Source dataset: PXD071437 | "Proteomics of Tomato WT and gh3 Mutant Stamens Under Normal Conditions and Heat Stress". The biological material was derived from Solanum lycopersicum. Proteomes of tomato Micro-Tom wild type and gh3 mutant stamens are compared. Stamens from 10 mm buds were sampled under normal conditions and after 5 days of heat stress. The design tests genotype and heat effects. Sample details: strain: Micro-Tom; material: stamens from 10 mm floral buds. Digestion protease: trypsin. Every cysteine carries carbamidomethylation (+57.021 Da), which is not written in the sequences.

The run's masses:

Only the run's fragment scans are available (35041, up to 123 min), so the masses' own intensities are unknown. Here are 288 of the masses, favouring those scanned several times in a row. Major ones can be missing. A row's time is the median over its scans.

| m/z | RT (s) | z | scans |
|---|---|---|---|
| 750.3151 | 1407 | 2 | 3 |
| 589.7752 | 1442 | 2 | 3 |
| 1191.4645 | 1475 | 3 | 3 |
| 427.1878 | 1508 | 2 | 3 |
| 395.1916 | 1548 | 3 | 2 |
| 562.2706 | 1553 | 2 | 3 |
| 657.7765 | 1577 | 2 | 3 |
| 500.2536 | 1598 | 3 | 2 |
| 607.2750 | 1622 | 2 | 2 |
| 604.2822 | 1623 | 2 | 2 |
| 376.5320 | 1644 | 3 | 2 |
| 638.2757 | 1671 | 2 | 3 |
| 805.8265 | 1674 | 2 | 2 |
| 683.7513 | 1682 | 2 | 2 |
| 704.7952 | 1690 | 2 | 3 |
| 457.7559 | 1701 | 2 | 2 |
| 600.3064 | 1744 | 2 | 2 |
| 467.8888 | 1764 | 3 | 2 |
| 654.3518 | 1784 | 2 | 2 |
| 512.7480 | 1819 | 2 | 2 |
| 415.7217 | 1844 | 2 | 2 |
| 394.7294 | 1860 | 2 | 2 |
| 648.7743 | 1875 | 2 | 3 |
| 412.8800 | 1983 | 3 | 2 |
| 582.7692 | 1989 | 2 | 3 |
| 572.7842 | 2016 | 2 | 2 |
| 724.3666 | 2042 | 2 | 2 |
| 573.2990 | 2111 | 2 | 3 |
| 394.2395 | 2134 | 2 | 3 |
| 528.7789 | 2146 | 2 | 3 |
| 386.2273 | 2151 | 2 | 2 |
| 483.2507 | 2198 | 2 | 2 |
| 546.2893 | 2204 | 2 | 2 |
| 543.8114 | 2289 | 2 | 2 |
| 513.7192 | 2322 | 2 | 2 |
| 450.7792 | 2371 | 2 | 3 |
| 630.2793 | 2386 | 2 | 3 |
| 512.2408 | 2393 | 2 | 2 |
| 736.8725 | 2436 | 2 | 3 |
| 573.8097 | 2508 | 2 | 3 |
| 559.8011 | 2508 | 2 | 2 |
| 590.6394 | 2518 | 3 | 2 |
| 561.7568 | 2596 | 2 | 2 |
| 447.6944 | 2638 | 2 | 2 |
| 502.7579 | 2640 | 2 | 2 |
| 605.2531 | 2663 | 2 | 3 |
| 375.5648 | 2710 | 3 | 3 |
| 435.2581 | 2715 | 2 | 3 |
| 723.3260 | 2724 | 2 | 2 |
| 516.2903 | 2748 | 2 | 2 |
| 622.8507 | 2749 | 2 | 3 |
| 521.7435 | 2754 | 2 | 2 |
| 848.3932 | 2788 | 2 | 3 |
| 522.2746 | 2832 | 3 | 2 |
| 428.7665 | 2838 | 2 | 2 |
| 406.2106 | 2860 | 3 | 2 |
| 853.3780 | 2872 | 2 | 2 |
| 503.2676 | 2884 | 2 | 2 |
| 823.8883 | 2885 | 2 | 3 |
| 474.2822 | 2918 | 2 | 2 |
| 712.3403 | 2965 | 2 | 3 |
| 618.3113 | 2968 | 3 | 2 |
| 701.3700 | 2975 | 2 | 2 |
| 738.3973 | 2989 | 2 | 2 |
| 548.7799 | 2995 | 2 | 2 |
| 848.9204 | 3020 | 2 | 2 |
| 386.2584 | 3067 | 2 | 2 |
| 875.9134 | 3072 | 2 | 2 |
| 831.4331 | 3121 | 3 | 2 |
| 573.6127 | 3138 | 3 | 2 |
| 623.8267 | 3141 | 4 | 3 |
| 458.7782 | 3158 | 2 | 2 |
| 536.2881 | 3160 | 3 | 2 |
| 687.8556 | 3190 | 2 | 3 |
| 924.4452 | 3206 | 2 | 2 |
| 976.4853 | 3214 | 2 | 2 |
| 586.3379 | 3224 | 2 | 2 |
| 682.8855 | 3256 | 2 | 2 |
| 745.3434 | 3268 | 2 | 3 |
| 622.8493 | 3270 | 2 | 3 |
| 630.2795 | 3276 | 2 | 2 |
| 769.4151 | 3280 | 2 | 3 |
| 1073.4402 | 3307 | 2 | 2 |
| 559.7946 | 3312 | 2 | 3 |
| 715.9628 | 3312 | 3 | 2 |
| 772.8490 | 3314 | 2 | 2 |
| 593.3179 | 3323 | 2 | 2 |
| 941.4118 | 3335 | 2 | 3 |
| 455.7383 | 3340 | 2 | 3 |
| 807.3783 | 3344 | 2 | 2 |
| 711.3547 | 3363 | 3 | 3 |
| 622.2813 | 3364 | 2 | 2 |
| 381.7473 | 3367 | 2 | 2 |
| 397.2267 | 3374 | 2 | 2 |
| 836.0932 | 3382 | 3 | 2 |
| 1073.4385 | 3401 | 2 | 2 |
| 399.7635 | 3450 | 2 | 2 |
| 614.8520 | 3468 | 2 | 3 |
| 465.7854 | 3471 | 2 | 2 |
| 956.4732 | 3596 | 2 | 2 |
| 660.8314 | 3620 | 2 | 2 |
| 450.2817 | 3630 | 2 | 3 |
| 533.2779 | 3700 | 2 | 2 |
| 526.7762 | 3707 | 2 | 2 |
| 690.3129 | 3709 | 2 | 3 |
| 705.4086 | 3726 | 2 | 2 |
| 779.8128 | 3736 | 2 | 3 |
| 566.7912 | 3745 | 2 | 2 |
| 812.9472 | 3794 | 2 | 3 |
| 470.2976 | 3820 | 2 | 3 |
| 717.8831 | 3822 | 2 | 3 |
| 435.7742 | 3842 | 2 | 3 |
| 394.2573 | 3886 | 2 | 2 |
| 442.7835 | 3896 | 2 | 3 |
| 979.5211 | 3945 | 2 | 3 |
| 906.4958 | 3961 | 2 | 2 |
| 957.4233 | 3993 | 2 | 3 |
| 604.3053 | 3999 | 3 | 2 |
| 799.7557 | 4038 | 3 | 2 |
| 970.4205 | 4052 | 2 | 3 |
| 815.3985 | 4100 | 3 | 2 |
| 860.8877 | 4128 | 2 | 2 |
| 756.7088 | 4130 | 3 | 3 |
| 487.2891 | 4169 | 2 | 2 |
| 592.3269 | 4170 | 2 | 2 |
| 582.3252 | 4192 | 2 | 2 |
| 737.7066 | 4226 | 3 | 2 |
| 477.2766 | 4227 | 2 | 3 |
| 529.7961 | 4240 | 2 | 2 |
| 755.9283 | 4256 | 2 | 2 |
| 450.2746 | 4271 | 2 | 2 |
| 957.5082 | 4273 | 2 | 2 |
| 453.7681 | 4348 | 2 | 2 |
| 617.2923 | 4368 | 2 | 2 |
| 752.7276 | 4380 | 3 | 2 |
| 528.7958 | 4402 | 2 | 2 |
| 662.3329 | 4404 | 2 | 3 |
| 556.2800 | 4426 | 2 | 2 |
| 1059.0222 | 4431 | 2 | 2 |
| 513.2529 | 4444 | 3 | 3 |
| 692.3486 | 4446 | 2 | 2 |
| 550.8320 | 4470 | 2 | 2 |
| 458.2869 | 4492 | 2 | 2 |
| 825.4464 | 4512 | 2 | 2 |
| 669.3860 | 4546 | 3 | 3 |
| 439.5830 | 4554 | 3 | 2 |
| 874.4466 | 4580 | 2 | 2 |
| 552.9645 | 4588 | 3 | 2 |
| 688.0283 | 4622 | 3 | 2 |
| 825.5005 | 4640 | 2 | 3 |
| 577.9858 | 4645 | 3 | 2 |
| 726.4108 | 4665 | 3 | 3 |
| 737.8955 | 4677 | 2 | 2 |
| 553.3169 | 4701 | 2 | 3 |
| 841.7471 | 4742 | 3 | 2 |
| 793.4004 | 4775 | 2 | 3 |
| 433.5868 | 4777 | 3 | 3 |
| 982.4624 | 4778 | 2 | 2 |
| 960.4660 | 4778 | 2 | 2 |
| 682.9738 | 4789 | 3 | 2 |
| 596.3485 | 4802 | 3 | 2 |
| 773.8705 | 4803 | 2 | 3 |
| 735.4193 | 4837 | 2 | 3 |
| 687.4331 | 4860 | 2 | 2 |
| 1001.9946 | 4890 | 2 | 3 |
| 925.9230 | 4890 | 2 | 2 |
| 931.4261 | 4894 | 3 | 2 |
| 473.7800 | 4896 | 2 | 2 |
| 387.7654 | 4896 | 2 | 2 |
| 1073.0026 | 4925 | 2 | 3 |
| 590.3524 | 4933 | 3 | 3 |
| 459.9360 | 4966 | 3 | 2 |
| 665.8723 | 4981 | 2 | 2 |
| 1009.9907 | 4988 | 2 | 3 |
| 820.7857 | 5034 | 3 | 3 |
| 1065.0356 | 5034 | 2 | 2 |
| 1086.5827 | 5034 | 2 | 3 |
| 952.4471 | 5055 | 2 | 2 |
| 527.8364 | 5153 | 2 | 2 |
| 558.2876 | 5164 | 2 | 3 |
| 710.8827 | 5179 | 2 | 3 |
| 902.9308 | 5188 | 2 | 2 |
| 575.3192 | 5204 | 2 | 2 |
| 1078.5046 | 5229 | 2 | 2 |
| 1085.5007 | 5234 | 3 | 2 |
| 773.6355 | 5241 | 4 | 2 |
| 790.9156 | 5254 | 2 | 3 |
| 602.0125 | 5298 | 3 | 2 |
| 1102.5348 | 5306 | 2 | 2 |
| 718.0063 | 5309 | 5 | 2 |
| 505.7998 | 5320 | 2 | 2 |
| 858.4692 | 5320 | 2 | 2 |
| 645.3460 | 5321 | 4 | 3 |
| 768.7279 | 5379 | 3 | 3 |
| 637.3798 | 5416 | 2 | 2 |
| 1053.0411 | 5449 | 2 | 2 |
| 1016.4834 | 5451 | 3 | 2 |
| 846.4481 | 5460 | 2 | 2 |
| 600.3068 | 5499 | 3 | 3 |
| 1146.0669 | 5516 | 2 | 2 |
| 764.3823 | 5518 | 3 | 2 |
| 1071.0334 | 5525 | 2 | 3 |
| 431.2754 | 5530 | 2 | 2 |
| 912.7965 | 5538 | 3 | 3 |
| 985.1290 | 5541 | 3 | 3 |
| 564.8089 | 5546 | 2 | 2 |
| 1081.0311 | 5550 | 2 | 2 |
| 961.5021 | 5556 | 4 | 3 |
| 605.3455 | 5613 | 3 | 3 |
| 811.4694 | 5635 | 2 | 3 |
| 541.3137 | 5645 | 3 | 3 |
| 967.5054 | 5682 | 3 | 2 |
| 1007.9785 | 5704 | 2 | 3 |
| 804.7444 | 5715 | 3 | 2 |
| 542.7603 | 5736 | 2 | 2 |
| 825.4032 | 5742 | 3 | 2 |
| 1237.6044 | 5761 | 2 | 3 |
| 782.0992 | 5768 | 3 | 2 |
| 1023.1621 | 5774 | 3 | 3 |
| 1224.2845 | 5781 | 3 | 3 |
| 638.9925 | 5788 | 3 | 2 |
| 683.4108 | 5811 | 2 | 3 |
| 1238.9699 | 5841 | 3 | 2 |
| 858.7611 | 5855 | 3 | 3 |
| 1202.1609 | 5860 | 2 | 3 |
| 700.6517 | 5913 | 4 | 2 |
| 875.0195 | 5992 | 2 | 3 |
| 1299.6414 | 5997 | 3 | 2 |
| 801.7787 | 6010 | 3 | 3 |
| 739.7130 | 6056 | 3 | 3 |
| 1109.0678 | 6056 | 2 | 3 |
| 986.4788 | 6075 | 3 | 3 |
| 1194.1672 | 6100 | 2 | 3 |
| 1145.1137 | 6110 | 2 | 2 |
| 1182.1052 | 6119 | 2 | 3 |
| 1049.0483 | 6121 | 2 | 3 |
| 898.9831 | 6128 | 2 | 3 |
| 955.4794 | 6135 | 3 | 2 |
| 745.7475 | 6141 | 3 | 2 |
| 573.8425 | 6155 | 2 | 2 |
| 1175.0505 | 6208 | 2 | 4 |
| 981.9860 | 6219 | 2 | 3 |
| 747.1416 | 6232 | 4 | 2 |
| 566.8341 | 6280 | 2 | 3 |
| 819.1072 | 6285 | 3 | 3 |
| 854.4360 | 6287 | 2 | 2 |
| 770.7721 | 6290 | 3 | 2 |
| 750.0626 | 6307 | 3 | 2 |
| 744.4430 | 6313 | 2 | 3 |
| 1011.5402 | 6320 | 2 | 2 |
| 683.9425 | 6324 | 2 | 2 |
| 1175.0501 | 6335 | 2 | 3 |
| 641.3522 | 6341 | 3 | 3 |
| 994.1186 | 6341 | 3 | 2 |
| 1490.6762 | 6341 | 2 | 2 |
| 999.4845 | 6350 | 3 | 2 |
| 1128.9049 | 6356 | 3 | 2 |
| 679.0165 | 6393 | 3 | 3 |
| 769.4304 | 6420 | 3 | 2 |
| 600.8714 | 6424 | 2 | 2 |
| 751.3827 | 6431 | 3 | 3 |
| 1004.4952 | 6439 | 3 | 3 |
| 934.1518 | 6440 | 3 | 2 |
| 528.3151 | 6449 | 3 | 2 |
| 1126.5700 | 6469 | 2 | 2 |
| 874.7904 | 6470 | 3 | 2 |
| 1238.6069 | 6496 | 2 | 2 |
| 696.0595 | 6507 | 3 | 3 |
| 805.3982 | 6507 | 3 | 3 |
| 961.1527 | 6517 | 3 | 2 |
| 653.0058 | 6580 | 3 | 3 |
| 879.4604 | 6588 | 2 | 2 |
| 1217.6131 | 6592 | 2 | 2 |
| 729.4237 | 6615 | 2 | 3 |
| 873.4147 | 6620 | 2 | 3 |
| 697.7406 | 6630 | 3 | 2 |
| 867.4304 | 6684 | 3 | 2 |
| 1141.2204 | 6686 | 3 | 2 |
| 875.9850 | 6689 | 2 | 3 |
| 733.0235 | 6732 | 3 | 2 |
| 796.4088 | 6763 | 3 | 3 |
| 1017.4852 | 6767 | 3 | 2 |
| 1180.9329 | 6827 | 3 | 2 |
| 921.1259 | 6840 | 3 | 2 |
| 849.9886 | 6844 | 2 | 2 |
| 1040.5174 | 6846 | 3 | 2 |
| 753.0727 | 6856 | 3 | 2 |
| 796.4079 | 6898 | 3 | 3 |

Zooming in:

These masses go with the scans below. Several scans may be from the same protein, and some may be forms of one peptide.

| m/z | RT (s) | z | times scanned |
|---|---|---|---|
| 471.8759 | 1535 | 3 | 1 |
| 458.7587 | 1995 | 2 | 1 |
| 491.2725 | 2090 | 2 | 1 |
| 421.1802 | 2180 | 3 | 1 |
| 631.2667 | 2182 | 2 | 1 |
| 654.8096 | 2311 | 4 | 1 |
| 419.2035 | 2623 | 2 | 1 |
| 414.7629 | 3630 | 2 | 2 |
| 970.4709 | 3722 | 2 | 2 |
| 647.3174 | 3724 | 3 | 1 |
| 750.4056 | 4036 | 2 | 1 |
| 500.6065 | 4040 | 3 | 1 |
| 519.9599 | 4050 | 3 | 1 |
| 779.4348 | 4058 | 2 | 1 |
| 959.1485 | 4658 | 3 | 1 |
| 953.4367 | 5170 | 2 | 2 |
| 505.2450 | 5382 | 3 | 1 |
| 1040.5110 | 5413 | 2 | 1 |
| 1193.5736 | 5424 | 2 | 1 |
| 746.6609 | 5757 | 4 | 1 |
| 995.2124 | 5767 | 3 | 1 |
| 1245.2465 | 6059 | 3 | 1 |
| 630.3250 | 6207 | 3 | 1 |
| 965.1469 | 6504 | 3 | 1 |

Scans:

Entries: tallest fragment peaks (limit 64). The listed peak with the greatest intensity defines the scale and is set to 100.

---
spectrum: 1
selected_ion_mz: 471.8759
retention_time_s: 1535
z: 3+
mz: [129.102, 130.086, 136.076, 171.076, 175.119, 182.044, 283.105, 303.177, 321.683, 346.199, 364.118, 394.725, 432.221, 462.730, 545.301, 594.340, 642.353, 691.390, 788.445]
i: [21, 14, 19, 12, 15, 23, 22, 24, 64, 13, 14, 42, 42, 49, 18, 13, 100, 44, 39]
Labelled peaks: y7+ (691.390), y8++ (394.725), y8+ (788.445), y1-H2O+ (129.102), b3+ (364.118), y1-NH3+ (130.086), y6+ (594.340), y7++ (346.199)
Sequence: DM(ox)TM(ox)DPPGPHGVK, 90%
Source protein: Aconitate hydratase (LOC101248455, A0A3Q7J2T1)

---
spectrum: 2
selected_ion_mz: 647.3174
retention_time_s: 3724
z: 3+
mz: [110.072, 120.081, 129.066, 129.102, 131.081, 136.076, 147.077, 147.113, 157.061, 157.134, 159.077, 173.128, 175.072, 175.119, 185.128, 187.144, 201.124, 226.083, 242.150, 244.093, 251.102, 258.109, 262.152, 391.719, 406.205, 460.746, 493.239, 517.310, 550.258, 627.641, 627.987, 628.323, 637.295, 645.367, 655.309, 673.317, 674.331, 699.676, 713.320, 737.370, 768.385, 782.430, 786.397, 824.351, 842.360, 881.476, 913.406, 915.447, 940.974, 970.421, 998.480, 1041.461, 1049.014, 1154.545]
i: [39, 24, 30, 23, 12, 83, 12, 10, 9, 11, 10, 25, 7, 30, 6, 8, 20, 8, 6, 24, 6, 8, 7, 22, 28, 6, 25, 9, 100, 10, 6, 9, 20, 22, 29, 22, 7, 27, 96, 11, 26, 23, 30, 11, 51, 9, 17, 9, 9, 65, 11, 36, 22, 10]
Labelled peaks: y6+ (550.258), y7+ (713.320), Imm-Y (136.076), y10+ (970.421), y8+ (842.360), y11+ (1041.461), int(AG) (129.066), y1+ (175.119), b8+ (786.397), b7-H2O+ (655.309), y4+ (406.205), b8-H2O+ (768.385), y5+ (493.239), int(QD) (244.093), b7+ (673.317), y9+ (913.406), int(SS-CO) (147.077), a2+ (131.081), int(LA-CO) (157.134), y8-H2O+ (824.351), y12+ (1154.545), b2+ (159.077), int(SS-H2O) (157.061), b9-H2O+ (881.476), int(GAE) (258.109), int(SS) (175.072), y2+ (262.152), int(LAG) (242.150), int(LA) (185.128)
Sequence: SAGQDTIILAGAEYGSGSSR, 99%
Source protein: Aconitate hydratase (LOC101248455, A0A3Q7J2T1)

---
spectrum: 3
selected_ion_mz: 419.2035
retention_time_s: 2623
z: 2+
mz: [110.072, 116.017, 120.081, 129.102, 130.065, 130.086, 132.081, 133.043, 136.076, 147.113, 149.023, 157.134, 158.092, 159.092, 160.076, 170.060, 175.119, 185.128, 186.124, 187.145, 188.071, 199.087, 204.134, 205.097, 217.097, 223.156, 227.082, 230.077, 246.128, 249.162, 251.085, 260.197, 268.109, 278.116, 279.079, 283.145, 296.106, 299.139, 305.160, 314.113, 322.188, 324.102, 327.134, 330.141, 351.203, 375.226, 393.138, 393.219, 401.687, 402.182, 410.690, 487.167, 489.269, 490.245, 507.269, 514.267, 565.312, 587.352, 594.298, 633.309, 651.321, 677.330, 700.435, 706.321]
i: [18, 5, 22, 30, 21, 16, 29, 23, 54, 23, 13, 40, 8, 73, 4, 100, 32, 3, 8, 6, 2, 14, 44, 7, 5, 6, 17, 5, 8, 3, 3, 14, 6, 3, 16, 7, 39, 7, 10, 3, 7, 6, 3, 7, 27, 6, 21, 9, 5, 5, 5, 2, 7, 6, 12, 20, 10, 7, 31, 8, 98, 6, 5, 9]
Labelled peaks: y6+ (651.321), Imm-W (159.092), y1+ (175.119), y5+ (594.298), Imm-F (120.081), y4+ (507.269), y2-NH3+ (305.160), y6-H2O+ (633.309), y1-NH3+ (158.092), int(GSNA) (330.141), y2+ (322.188), y4-NH3+ (490.245), parent-NH3++ (410.690)
Sequence: WGSNAFR, 99%
Source protein: Aconitate hydratase (LOC101248455, A0A3Q7J2T1)

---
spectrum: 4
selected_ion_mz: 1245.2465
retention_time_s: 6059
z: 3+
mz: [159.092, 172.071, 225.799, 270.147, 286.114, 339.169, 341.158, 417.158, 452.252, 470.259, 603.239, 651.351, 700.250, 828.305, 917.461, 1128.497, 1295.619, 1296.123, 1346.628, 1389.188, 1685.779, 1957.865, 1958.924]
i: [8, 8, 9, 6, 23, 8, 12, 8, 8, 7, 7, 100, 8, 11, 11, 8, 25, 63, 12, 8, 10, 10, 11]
Labelled peaks: y5+ (651.351), y22++ isotope (1296.123), y22++ (1295.619), b3+ (286.114), b7-NH3+ (828.305), y7+ (917.461), y16+ (1957.865), Imm-W (159.092), b6-NH3+ (700.250), b4+ (417.158), b2+ (172.071), int(PATSL) (470.259), b5+ (603.239), int(PAT) (270.147)
Sequence: GNNMWNQLSVPATSLYSWDTSSTYIHEPPYFK, 90%
Source protein: Aconitate hydratase (LOC101248455, A0A3Q7J2T1)

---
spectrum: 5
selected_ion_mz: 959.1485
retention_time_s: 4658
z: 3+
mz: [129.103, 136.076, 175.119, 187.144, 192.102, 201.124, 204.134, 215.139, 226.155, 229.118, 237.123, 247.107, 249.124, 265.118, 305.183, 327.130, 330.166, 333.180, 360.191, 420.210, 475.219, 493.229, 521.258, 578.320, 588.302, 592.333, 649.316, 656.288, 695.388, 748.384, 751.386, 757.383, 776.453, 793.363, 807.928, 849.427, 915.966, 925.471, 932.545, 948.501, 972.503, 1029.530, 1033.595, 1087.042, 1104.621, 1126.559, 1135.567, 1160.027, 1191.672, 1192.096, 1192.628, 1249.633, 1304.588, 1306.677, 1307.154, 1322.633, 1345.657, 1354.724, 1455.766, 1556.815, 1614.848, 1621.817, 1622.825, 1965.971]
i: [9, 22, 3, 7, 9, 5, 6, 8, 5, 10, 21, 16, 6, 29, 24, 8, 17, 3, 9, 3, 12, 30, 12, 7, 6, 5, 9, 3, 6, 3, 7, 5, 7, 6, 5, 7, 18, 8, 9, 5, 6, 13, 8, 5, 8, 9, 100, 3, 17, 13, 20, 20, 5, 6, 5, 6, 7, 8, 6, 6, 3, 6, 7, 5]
Labelled peaks: y21++ (1135.567), b4+ (493.229), b2+ (265.118), y3+ (305.183), Imm-Y (136.076), a2+ (237.123), y23++ (1249.633), y17++ (915.966), int(TID) (330.166), b2-H2O+ (247.107), y19++ (1029.530), y5+ (521.258), b4-H2O+ (475.219), int(ID) (229.118), y6+ (649.316), b3-H2O+ (360.191), y21-H2O++ (1126.559), y1-H2O+ (129.103), int(PDN) (327.130), int(TI) (215.139), y13+ (1345.657), int(TI-CO) (187.144), y8+ (849.427), y14++ (751.386), b5-H2O+ (588.302), y2+ (204.134), y18++ (972.503), y20++ (1087.042), y9+ (948.501), int(IS) (201.124), y15++ (807.928), b13-NH3++ (757.383), y4+ (420.210), y7+ (748.384), y15+ (1614.848), int(PDNISE) (656.288)
Sequence: YTIDLPDNISEIRPGQDVTVQTDTGK, 99%
Source protein: Aconitate hydratase (LOC101248455, A0A3Q7J2T1)

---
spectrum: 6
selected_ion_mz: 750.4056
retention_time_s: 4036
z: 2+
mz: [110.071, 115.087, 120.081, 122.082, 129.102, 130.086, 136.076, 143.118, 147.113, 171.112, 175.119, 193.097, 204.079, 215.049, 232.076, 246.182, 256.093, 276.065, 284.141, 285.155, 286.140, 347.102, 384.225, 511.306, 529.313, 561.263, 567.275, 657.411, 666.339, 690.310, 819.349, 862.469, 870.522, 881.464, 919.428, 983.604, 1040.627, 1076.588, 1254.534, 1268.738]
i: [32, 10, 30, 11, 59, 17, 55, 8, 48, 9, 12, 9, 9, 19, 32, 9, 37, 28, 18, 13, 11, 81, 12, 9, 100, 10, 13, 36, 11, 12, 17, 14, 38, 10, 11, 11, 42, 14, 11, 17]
Labelled peaks: y4+ (529.313), b3+ (347.102), y1-H2O+ (129.102), y1+ (147.113), y9+ (1040.627), y7+ (870.522), y5+ (657.411), b2+ (232.076), int(CD) (276.065), int(PW) (284.141), y1-NH3+ (130.086), y11+ (1268.738), int(GLN) (285.155), int(GLNV) (384.225), y8+ (983.604), int(DLG) (286.140), y2+ (246.182), y4-H2O+ (511.306), a2+ (204.079), int(LG) (171.112), int(LG-CO) (143.118)
Sequence: ACDLGLNVKPWVK, 99%
Source protein: Aconitate hydratase (LOC101248455, A0A3Q7J2T1)

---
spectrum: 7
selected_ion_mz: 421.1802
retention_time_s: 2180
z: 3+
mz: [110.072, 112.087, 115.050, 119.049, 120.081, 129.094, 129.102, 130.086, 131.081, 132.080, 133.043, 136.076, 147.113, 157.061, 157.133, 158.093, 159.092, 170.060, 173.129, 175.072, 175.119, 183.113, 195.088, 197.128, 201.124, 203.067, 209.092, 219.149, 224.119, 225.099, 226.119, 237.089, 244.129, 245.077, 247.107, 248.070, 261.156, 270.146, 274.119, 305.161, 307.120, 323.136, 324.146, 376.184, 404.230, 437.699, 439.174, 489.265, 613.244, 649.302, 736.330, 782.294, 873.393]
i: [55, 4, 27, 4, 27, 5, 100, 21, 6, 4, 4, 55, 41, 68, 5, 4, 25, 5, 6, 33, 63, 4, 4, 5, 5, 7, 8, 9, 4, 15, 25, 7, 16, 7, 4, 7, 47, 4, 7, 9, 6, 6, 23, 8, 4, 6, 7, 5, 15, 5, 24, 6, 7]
Labelled peaks: y1-H2O+ (129.102), Imm-H (110.072), y2+ (261.156), y1+ (147.113), a2+ (175.072), Imm-W (159.092), y6+ (736.330), y1-NH3+ (130.086), y2-NH3+ (244.129), b5+ (613.244), y3+ (376.184), b2+ (203.067), y7+ (873.393), int(DWH) (439.174), y2++ (131.081), b5++ (307.120), y5+ (649.302), y4+ (489.265), Imm-C(cam) (133.043)
Sequence: SDWHSCLDNK, 99%
Source protein: Aconitate hydratase (LOC101248455, A0A3Q7J2T1)

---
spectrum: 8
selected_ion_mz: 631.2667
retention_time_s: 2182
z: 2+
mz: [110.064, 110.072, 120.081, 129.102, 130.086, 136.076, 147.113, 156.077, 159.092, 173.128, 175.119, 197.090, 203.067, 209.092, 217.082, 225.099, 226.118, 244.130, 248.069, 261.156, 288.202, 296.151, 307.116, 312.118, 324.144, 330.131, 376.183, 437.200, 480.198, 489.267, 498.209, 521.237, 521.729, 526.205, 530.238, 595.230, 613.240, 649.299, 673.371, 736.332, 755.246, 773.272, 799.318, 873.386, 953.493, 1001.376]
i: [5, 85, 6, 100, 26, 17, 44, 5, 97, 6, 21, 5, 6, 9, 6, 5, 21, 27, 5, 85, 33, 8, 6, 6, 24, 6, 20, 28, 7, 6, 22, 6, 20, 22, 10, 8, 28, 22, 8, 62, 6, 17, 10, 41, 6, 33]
Same neutral mass as scan 7, in a different charge state and at about the same time. Recurring here: scan 7's b5++, y1+, y2+, y3+, y4+, y5+, y6+ and y7+.
Labelled peaks: y1-H2O+ (129.102), Imm-W (159.092), Imm-H (110.072), y2+ (261.156), y6+ (736.332), y1+ (147.113), y7+ (873.386), b8+ (1001.376), y7++ (437.200), b5+ (613.240), y2-NH3+ (244.130), y1-NH3+ (130.086), int(WH) (324.144), a4+ (498.209), b4+ (526.205), y5+ (649.299), y8-NH3++ (521.729), y3+ (376.183), b6+ (773.272), y8++ (530.238), b5-H2O+ (595.230), int(WH-CO) (296.151), y4+ (489.267), b6-H2O+ (755.246), b2+ (203.067), y8-H2O++ (521.237), b5++ (307.116), int(SC) (248.069), int(HS) (225.099)
Sequence: SDWHSCLDNK, 99%
Source protein: Aconitate hydratase (LOC101248455, A0A3Q7J2T1)

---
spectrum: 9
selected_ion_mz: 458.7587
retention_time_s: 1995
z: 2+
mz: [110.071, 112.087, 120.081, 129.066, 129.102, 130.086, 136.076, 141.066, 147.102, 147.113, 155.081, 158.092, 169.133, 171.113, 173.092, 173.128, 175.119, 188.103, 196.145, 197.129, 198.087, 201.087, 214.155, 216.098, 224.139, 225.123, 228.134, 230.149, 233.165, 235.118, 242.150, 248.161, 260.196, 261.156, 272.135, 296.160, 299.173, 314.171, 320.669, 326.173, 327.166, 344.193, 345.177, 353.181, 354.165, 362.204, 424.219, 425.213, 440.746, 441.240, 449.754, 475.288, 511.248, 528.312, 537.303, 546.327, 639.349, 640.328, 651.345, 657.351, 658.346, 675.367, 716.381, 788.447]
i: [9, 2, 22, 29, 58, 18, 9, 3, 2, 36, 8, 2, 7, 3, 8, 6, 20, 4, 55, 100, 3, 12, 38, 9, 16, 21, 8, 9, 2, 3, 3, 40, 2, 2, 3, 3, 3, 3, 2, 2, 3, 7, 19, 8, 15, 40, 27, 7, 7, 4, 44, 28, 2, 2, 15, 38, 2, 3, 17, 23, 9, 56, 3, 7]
Labelled peaks: y1-H2O+ (129.102), y6+ (675.367), parent-H2O++ (449.754), a2+ (214.155), y5+ (546.327), y1+ (147.113), y4+ (475.288), b4-H2O+ (424.219), y6-H2O+ (657.351), b2-NH3+ (225.123), y1-NH3+ (130.086), b2-H2O+ (224.139), b3-NH3+ (354.165), int(EA) (201.087), y6-NH3+ (658.346), b3-H2O+ (353.181), int(EA-CO) (173.092), y7+ (788.447), int(LEA-H2O) (296.160), int(LEA) (314.171), b2+ (242.150), y5-H2O+ (528.312)
Sequence: QLEAAEKK, 95%
Source protein: Uncharacterized protein (LOC101245733, A0A3Q7FEN1)

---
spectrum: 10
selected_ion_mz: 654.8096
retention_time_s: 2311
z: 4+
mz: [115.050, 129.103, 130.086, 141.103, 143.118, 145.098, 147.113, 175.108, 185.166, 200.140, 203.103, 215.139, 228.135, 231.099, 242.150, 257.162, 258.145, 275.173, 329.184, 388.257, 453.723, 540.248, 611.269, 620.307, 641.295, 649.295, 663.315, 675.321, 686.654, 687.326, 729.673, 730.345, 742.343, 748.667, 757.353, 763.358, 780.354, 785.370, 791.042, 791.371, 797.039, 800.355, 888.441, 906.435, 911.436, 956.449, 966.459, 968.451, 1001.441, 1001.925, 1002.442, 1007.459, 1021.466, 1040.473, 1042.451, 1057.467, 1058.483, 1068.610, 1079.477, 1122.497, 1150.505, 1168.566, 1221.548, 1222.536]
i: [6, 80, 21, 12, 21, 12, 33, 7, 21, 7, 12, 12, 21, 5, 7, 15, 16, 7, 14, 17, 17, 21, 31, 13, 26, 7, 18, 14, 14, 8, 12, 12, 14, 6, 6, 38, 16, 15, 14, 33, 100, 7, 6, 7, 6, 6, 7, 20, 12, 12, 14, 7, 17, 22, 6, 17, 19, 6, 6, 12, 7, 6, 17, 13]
Labelled peaks: no ion series assigned
Sequence: no reliable match

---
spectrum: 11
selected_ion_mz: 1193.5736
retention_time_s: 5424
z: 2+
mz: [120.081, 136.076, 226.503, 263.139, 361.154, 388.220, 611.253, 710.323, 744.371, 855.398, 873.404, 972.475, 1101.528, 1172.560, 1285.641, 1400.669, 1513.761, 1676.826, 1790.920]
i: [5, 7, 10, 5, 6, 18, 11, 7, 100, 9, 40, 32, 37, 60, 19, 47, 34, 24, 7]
Labelled peaks: y7+ (744.371), y11+ (1172.560), y13+ (1400.669), y8+ (873.404), y10+ (1101.528), y14+ (1513.761), y9+ (972.475), y15+ (1676.826), y12+ (1285.641), y4+ (388.220), y8-H2O+ (855.398), Imm-Y (136.076), b6+ (710.323), int(SCL) (361.154), b2+ (263.139)
Sequence: VYSSCLYLDLAEVEPCVSGPK, 99%
Source protein: Aconitate hydratase (LOC101248455, A0A3Q7J2T1)

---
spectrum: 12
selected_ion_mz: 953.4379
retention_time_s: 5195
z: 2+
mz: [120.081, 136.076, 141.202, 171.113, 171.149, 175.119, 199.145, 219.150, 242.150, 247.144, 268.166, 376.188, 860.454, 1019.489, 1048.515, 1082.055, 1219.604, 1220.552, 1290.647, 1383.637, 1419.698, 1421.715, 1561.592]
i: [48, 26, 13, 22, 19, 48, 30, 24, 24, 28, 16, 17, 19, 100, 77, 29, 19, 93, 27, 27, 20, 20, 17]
Labelled peaks: y12+ (1220.552), y10+ (1048.515), y1+ (175.119), Imm-F (120.081), b2+ (247.144), y13+ (1383.637), Imm-Y (136.076), a2+ (219.150), y8+ (860.454), b3+ (376.188)
Sequence: FVEFYGDGMGELSLADR, 90%
Source protein: Aconitate hydratase (LOC101248455, A0A3Q7J2T1)

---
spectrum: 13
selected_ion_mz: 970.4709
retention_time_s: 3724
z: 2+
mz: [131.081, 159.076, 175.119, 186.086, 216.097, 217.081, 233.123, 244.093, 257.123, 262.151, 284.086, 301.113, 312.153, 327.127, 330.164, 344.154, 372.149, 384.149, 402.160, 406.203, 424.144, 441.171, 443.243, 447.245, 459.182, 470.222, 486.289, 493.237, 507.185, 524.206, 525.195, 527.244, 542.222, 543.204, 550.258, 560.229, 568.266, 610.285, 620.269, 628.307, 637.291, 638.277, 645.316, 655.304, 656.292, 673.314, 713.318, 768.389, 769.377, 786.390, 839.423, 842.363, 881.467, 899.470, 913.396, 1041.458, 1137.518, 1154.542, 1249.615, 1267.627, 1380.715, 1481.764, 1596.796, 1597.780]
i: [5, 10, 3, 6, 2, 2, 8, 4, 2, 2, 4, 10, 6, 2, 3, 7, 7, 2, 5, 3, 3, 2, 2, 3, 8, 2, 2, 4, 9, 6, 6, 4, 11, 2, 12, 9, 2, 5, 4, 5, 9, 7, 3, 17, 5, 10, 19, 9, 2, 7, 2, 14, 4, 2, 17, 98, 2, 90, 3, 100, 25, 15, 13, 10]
The same neutral mass as scan 2, in a different charge state and at about the same time. Shared peaks include that scan's y4+, y5+, y6+, y7+, y8+, y9+, y11+ and y12+.
Labelled peaks: y13+ (1267.627), y11+ (1041.458), y12+ (1154.542), y14+ (1380.715), y7+ (713.318), b7-H2O+ (655.304), y9+ (913.396), y15+ (1481.764), y8+ (842.363), y16+ (1596.796), y6+ (550.258), b6-H2O+ (542.222), int(GQD) (301.113), b7+ (673.314), b2+ (159.076), b6+ (560.229), b8-H2O+ (768.389), b5+ (459.182), b4+ (344.154), b8+ (786.390), int(AGQD) (372.149), int(DTI-H2O) (312.153), int(GQ) (186.086), int(GQDT) (402.160), a2+ (131.081), b7-NH3+ (656.292), int(QD) (244.093), b9-H2O+ (881.467), y5+ (493.237), y1+ (175.119), y4+ (406.203), a7+ (645.316), int(DTI) (330.164), y13-H2O+ (1249.615), int(AGQ) (257.123), b5-H2O+ (441.171), b6-NH3+ (543.204), int(DT) (217.081), b3+ (216.097), y12-NH3+ (1137.518), b8-NH3+ (769.377), y2+ (262.151), b9+ (899.470), b4-NH3+ (327.127)
Sequence: SAGQDTIILAGAEYGSGSSR, 99%
Source protein: Aconitate hydratase (LOC101248455, A0A3Q7J2T1)

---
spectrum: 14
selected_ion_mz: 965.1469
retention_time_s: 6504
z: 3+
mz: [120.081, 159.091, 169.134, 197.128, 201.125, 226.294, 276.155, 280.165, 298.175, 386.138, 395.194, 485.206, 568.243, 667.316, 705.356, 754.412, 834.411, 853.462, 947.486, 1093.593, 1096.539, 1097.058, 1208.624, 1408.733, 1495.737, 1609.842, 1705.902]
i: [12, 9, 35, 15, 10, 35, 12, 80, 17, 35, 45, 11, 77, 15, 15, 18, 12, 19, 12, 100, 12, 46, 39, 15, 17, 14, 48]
Labelled peaks: no ion series assigned
Sequence: no confident match

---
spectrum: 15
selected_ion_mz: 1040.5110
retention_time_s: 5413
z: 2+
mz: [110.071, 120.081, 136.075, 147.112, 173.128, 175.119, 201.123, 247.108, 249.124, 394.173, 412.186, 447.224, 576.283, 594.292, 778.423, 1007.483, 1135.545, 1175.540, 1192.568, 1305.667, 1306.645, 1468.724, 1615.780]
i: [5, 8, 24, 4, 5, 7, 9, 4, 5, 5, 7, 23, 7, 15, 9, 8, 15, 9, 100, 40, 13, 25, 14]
Labelled peaks: y11+ (1192.568), y12+ (1305.667), y13+ (1468.724), Imm-Y (136.075), b4-H2O+ (447.224), y10+ (1135.545), b5-H2O+ (594.292), y14+ (1615.780), y7+ (778.423), y11-NH3+ (1175.540), b2+ (201.123), Imm-F (120.081), y9+ (1007.483), y1+ (175.119), int(YTF) (412.186), int(YTF-H2O) (394.173), int(TF) (249.124), a2+ (173.128)
Sequence: SLYTFYIGQNDFTGNLAR, 98%
Source protein: Uncharacterized protein (A0A3Q7ELJ4)

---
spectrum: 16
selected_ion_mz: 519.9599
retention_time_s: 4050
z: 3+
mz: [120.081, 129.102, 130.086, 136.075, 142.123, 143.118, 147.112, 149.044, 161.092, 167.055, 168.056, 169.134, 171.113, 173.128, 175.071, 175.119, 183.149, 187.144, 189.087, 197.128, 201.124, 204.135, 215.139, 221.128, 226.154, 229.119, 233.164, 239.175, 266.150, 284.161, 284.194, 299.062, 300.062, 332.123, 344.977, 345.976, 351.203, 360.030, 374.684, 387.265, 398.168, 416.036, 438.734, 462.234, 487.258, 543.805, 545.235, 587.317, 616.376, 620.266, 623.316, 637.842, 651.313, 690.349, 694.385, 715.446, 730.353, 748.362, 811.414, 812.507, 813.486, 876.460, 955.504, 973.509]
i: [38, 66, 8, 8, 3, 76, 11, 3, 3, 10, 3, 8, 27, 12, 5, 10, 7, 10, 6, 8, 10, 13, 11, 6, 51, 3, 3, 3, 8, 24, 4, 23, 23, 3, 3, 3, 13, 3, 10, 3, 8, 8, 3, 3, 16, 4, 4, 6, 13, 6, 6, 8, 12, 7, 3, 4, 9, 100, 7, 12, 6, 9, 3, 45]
Labelled peaks: y8+ (748.362), a2+ (143.118), y1-H2O+ (129.102), int(PK) (226.154), y10+ (973.509), Imm-F (120.081), b2+ (171.113), y10++ (487.258), y2+ (204.135), y3+ (351.203), y7+ (651.313), int(SL-CO) (173.128), int(LT) (215.139), y1+ (147.112), int(LT-CO) (187.144), y8++ (374.684), int(SL) (201.124), y8-H2O+ (730.353), y9+ (876.460), y1-NH3+ (130.086), y13++ (637.842), int(LT-H2O) (197.128), int(PGGGE) (398.168), y12++ (587.317), int(TS) (189.087), b3+ (284.194), int(PGGGEF) (545.235), y11++ (543.805), y10-H2O+ (955.504), y9++ (438.734), y4-H2O+ (462.234), y14++ (694.385), int(TS-CO) (161.092)
Sequence: GILTSLPKPGGGEFGK, 99%
Source protein: Aconitate hydratase (LOC101248455, A0A3Q7J2T1)

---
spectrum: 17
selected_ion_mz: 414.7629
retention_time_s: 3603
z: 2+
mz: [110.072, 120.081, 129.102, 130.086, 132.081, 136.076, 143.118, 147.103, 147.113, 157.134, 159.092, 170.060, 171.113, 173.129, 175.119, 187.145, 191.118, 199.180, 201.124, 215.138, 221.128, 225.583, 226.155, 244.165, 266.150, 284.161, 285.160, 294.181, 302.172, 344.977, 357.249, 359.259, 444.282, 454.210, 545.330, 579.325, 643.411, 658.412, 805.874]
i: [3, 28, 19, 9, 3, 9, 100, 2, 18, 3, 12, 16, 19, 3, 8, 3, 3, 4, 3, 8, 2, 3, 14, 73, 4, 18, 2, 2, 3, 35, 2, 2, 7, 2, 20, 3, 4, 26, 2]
Relative to scan 16, the neutral mass is about 729.35 Da lighter. The peaks in common include that scan's b2+ and y1+. Shifted by that mass: scan 16's y10+ to 244.165 (y2+ here).
Labelled peaks: a2+ (143.118), y2+ (244.165), y6+ (658.412), y5+ (545.330), y1-H2O+ (129.102), b2+ (171.113), int(LTS-H2O) (284.161), y1+ (147.113), y2-H2O+ (226.155), y1-NH3+ (130.086), int(LT) (215.138), y4+ (444.282), int(LTS) (302.172), int(SL-CO) (173.129), int(LT-CO) (187.145), int(SL) (201.124), y3+ (357.249)
Sequence: GILTSLPK, 99%
Source protein: Aconitate hydratase (LOC101248455, A0A3Q7J2T1)

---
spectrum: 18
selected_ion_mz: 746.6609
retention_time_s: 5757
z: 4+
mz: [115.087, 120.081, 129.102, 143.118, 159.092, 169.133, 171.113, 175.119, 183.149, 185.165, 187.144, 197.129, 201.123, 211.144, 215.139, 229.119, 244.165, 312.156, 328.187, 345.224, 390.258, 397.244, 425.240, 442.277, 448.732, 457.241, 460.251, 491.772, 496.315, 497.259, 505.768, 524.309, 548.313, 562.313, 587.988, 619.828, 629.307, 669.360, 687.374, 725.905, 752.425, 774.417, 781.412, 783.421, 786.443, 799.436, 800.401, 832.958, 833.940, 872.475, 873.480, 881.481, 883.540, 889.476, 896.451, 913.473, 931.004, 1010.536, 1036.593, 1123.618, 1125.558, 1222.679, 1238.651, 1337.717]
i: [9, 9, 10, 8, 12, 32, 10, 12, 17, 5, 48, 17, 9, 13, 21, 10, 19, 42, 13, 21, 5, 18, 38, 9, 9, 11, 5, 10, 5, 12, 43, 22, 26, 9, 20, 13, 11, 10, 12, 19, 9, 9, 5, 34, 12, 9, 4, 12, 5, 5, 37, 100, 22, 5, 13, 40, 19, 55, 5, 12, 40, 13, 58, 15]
Labelled peaks: y16++ (881.481), y11+ (1238.651), b10+ (1010.536), b10++ (505.768), int(PVD) (312.156), y10+ (1125.558), b9+ (913.473), int(PVDL) (425.240), y8+ (873.480), y14++ (783.421), int(VP-CO) (169.133), int(PVDLV) (524.309), y3+ (345.224), y16+++ (587.988), y13++ (725.905), y17++ (931.004), int(PL-CO) (183.149), int(VP) (197.129), y12+ (1337.717), int(PL) (211.144), b9-NH3+ (896.451), y11++ (619.828), int(VDL) (328.187), b12+ (1222.679), y7+ (786.443), y15++ (832.958), y1+ (175.119), b10-NH3++ (497.259), b11+ (1123.618), y6+ (687.374), b9++ (457.241), b2+ (171.113), int(DL) (229.119), y12++ (669.360), y14-H2O++ (774.417), b9-NH3++ (448.732), b8+ (799.436), b11++ (562.313), int(DL-CO) (201.123), a2+ (143.118), y4+ (460.251), y16-H2O++ (872.475), b8-H2O+ (781.412)
Sequence: LGSNADKINPLVPVDLVIDHSVQVDVAR, 99%
Source protein: Aconitate hydratase (LOC101248455, A0A3Q7J2T1)

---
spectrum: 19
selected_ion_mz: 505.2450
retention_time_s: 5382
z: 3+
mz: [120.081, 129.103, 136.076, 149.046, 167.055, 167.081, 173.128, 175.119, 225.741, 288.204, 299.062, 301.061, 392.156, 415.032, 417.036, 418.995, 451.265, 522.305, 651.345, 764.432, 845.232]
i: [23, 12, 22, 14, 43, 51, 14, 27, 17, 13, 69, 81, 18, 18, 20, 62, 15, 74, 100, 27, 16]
Labelled peaks: y5+ (651.345), y4+ (522.305), y6+ (764.432), y1+ (175.119), Imm-Y (136.076), y3+ (451.265), y2+ (288.204)
Sequence: SDETVSMIEAYLR, 99%
Source protein: Aconitate hydratase (LOC101248455, A0A3Q7J2T1)

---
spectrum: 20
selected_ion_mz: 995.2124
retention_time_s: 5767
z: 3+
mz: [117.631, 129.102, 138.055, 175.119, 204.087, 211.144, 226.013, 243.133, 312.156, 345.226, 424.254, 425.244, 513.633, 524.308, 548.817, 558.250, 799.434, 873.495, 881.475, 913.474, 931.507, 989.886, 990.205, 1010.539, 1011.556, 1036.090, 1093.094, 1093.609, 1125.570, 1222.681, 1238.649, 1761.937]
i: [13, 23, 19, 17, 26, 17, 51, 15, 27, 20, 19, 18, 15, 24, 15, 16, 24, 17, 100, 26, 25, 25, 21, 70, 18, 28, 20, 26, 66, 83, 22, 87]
The same neutral mass as scan 18, at another charge and at about the same time. Shared peaks include that scan's b10+, b12+, y1+, y3+, y8+, y10+, y11+ and y16++.
Labelled peaks: y16++ (881.475), y16+ (1761.937), b12+ (1222.681), b10+ (1010.539), y10+ (1125.570), y19++ (1036.090), int(PVD) (312.156), b9+ (913.474), b8+ (799.434), int(PVDLV) (524.308), y11+ (1238.649), y3+ (345.226), y20++ (1093.094), int(NPLV) (424.254), y1+ (175.119), int(PL) (211.144), y8+ (873.495), b6+ (558.250)
Sequence: LGSNADKINPLVPVDLVIDHSVQVDVAR, 90%
Source protein: Aconitate hydratase (LOC101248455, A0A3Q7J2T1)

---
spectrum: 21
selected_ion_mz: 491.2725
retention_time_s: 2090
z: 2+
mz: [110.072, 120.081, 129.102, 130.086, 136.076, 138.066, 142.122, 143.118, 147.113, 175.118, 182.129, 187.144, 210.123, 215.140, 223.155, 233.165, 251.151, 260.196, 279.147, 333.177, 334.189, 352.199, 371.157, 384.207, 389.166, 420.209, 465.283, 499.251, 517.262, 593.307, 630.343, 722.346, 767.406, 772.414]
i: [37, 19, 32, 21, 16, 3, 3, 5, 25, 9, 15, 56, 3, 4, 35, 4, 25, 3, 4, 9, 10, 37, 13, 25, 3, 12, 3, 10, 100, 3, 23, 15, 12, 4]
Labelled peaks: y5+ (517.262), a2+ (187.144), Imm-H (110.072), b3+ (352.199), int(IH-CO) (223.155), y1-H2O+ (129.102), y7++ (384.207), y1+ (147.113), int(IH) (251.151), y6+ (630.343), y1-NH3+ (130.086), int(PSGE) (371.157), y4+ (420.209), y7+ (767.406), y5-H2O+ (499.251), b3-H2O+ (334.189), y3+ (333.177), b2+ (215.140), b4+ (465.283)
Sequence: TIHIPSGEK, 99%
Source protein: Aconitate hydratase (LOC101248455, A0A3Q7J2T1)

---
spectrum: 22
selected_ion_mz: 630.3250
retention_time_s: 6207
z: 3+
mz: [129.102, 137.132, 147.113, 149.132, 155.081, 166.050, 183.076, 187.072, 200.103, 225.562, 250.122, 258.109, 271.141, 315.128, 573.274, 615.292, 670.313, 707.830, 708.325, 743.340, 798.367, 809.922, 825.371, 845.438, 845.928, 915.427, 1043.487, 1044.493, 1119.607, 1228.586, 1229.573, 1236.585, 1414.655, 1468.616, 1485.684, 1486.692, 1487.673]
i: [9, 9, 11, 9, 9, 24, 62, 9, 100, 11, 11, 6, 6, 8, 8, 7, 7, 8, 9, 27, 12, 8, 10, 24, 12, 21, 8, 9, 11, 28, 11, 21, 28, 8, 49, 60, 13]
Labelled peaks: no ion series assigned
Sequence: unknown

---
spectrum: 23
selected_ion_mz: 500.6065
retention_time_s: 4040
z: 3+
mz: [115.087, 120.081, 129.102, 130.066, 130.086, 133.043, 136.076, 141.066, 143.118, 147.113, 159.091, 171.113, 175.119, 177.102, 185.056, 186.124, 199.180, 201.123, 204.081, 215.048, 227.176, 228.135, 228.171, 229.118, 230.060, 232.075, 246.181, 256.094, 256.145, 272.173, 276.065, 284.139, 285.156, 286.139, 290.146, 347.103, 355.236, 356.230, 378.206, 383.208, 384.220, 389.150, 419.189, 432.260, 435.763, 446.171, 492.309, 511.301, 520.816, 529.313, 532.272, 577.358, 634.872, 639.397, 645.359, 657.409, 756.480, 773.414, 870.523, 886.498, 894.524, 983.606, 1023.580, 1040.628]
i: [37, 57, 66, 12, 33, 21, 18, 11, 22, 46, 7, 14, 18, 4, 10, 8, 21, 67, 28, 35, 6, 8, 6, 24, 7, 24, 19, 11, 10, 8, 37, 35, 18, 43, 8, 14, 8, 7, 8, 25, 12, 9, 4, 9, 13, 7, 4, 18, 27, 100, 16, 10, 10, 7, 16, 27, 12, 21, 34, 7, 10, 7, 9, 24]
Same neutral mass as scan 6, at another charge and at about the same time. Shared peaks include that scan's b3+, y1+, y2+, y4+, y5+, y7+, y8+ and y9+.
Labelled peaks: y4+ (529.313), y1-H2O+ (129.102), y1+ (147.113), int(DLG) (286.139), y7+ (870.523), y1-NH3+ (130.086), a2+ (204.081), y9++ (520.816), y5+ (657.409), int(PWV) (383.208), y9+ (1040.628), b2+ (232.075), Imm-C(cam) (133.043), y2+ (246.181), y4-H2O+ (511.301), int(GLN) (285.156), b3+ (347.103), y7++ (435.763), y6+ (756.480), y10++ (577.358), y11++ (634.872), int(CDL) (389.150), y3+ (432.260), y8+ (983.606), Imm-W (159.091), int(CDLG) (446.171), y2-H2O+ (228.171), y8++ (492.309)
Sequence: ACDLGLNVKPWVK, 99%
Source protein: Aconitate hydratase (LOC101248455, A0A3Q7J2T1)

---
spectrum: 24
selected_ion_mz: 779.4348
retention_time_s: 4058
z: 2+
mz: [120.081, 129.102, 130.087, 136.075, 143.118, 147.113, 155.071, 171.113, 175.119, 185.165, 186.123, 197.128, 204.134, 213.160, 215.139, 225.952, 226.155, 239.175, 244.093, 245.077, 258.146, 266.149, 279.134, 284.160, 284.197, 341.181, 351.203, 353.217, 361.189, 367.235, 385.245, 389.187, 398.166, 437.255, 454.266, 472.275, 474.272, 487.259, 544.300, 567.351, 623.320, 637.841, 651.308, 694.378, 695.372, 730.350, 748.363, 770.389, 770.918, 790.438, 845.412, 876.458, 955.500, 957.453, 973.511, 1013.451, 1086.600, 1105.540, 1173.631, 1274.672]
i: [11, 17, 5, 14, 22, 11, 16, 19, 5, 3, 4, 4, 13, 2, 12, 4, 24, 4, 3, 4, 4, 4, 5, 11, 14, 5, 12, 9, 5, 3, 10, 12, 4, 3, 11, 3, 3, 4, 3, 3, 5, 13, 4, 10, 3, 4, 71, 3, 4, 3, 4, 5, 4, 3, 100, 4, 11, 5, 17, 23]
The same neutral mass as scan 16, at another charge and at about the same time. Shared peaks include that scan's y3+, y7+, y8+, y9+, y10+, y10++, y13++ and y14++.
Labelled peaks: y10+ (973.511), y8+ (748.363), int(PK) (226.155), y13+ (1274.672), a2+ (143.118), b2+ (171.113), y1-H2O+ (129.102), y12+ (1173.631), b3+ (284.197), y2+ (204.134), y13++ (637.841), y3+ (351.203), int(LT) (215.139), y1+ (147.113), Imm-F (120.081), b5-H2O+ (454.266), y11+ (1086.600), b4+ (385.245), y14++ (694.378), y9+ (876.458), y1-NH3+ (130.087), y2-H2O+ (186.123), int(PGGGE) (398.166), y10-H2O+ (955.500), int(LT-H2O) (197.128), parent-NH3++ (770.918), y8-H2O+ (730.350), y10++ (487.259), y7+ (651.308), b5+ (472.275), b6-H2O+ (567.351), b4-H2O+ (367.235), int(GGE) (244.093)
Sequence: GILTSLPKPGGGEFGK, 99%
Source protein: Aconitate hydratase (LOC101248455, A0A3Q7J2T1)

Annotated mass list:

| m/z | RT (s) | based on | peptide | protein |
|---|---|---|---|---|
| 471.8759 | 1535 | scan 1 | DM(ox)TM(ox)DPPGPHGVK | Aconitate hydratase (A0A3Q7J2T1) |
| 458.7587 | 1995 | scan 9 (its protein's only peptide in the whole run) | QLEAAEKK | Uncharacterized protein (A0A3Q7FEN1) (rests on one peptide) |
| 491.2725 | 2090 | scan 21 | TIHIPSGEK | Aconitate hydratase (A0A3Q7J2T1) |
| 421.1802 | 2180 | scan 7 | SDWHSCLDNK | Aconitate hydratase (A0A3Q7J2T1) |
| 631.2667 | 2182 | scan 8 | SDWHSCLDNK | Aconitate hydratase (A0A3Q7J2T1) |
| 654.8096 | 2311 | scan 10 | no label | - |
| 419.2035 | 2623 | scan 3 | WGSNAFR | Aconitate hydratase (A0A3Q7J2T1) |
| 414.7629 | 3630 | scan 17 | GILTSLPK | Aconitate hydratase (A0A3Q7J2T1) |
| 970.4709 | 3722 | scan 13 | SAGQDTIILAGAEYGSGSSR | Aconitate hydratase (A0A3Q7J2T1) |
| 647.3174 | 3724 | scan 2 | SAGQDTIILAGAEYGSGSSR | Aconitate hydratase (A0A3Q7J2T1) |
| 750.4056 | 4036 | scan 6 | ACDLGLNVKPWVK | Aconitate hydratase (A0A3Q7J2T1) |
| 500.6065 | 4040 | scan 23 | ACDLGLNVKPWVK | Aconitate hydratase (A0A3Q7J2T1) |
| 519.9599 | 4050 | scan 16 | GILTSLPKPGGGEFGK | Aconitate hydratase (A0A3Q7J2T1) |
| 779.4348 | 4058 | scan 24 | GILTSLPKPGGGEFGK | Aconitate hydratase (A0A3Q7J2T1) |
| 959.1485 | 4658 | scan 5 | YTIDLPDNISEIRPGQDVTVQTDTGK | Aconitate hydratase (A0A3Q7J2T1) |
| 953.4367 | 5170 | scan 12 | FVEFYGDGMGELSLADR | Aconitate hydratase (A0A3Q7J2T1) |
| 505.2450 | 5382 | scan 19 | SDETVSMIEAYLR | Aconitate hydratase (A0A3Q7J2T1) |
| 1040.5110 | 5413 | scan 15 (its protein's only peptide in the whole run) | SLYTFYIGQNDFTGNLAR | Uncharacterized protein (A0A3Q7ELJ4) (rests on one peptide) |
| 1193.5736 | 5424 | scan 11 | VYSSCLYLDLAEVEPCVSGPK | Aconitate hydratase (A0A3Q7J2T1) |
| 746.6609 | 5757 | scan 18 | LGSNADKINPLVPVDLVIDHSVQVDVAR | Aconitate hydratase (A0A3Q7J2T1) |
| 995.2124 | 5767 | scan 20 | LGSNADKINPLVPVDLVIDHSVQVDVAR | Aconitate hydratase (A0A3Q7J2T1) |
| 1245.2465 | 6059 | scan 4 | GNNMWNQLSVPATSLYSWDTSSTYIHEPPYFK | Aconitate hydratase (A0A3Q7J2T1) |
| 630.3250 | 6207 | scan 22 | no label | - |
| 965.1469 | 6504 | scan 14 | no label | - |

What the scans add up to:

- Scans 1, 2, 3, 4, 5, 6, 7, 8, 11, 12, 13, 16, 17, 18, 19, 20, 21, 23 and 24: 14 peptides of Aconitate hydratase (LOC101248455, A0A3Q7J2T1). These scans cover residues 92-107, 194-221, 246-252, 364-380, 413-425, 441-461, 474-483, 543-555, 706-750, 829-837, 849-868 and 923-948 of its 981 residues.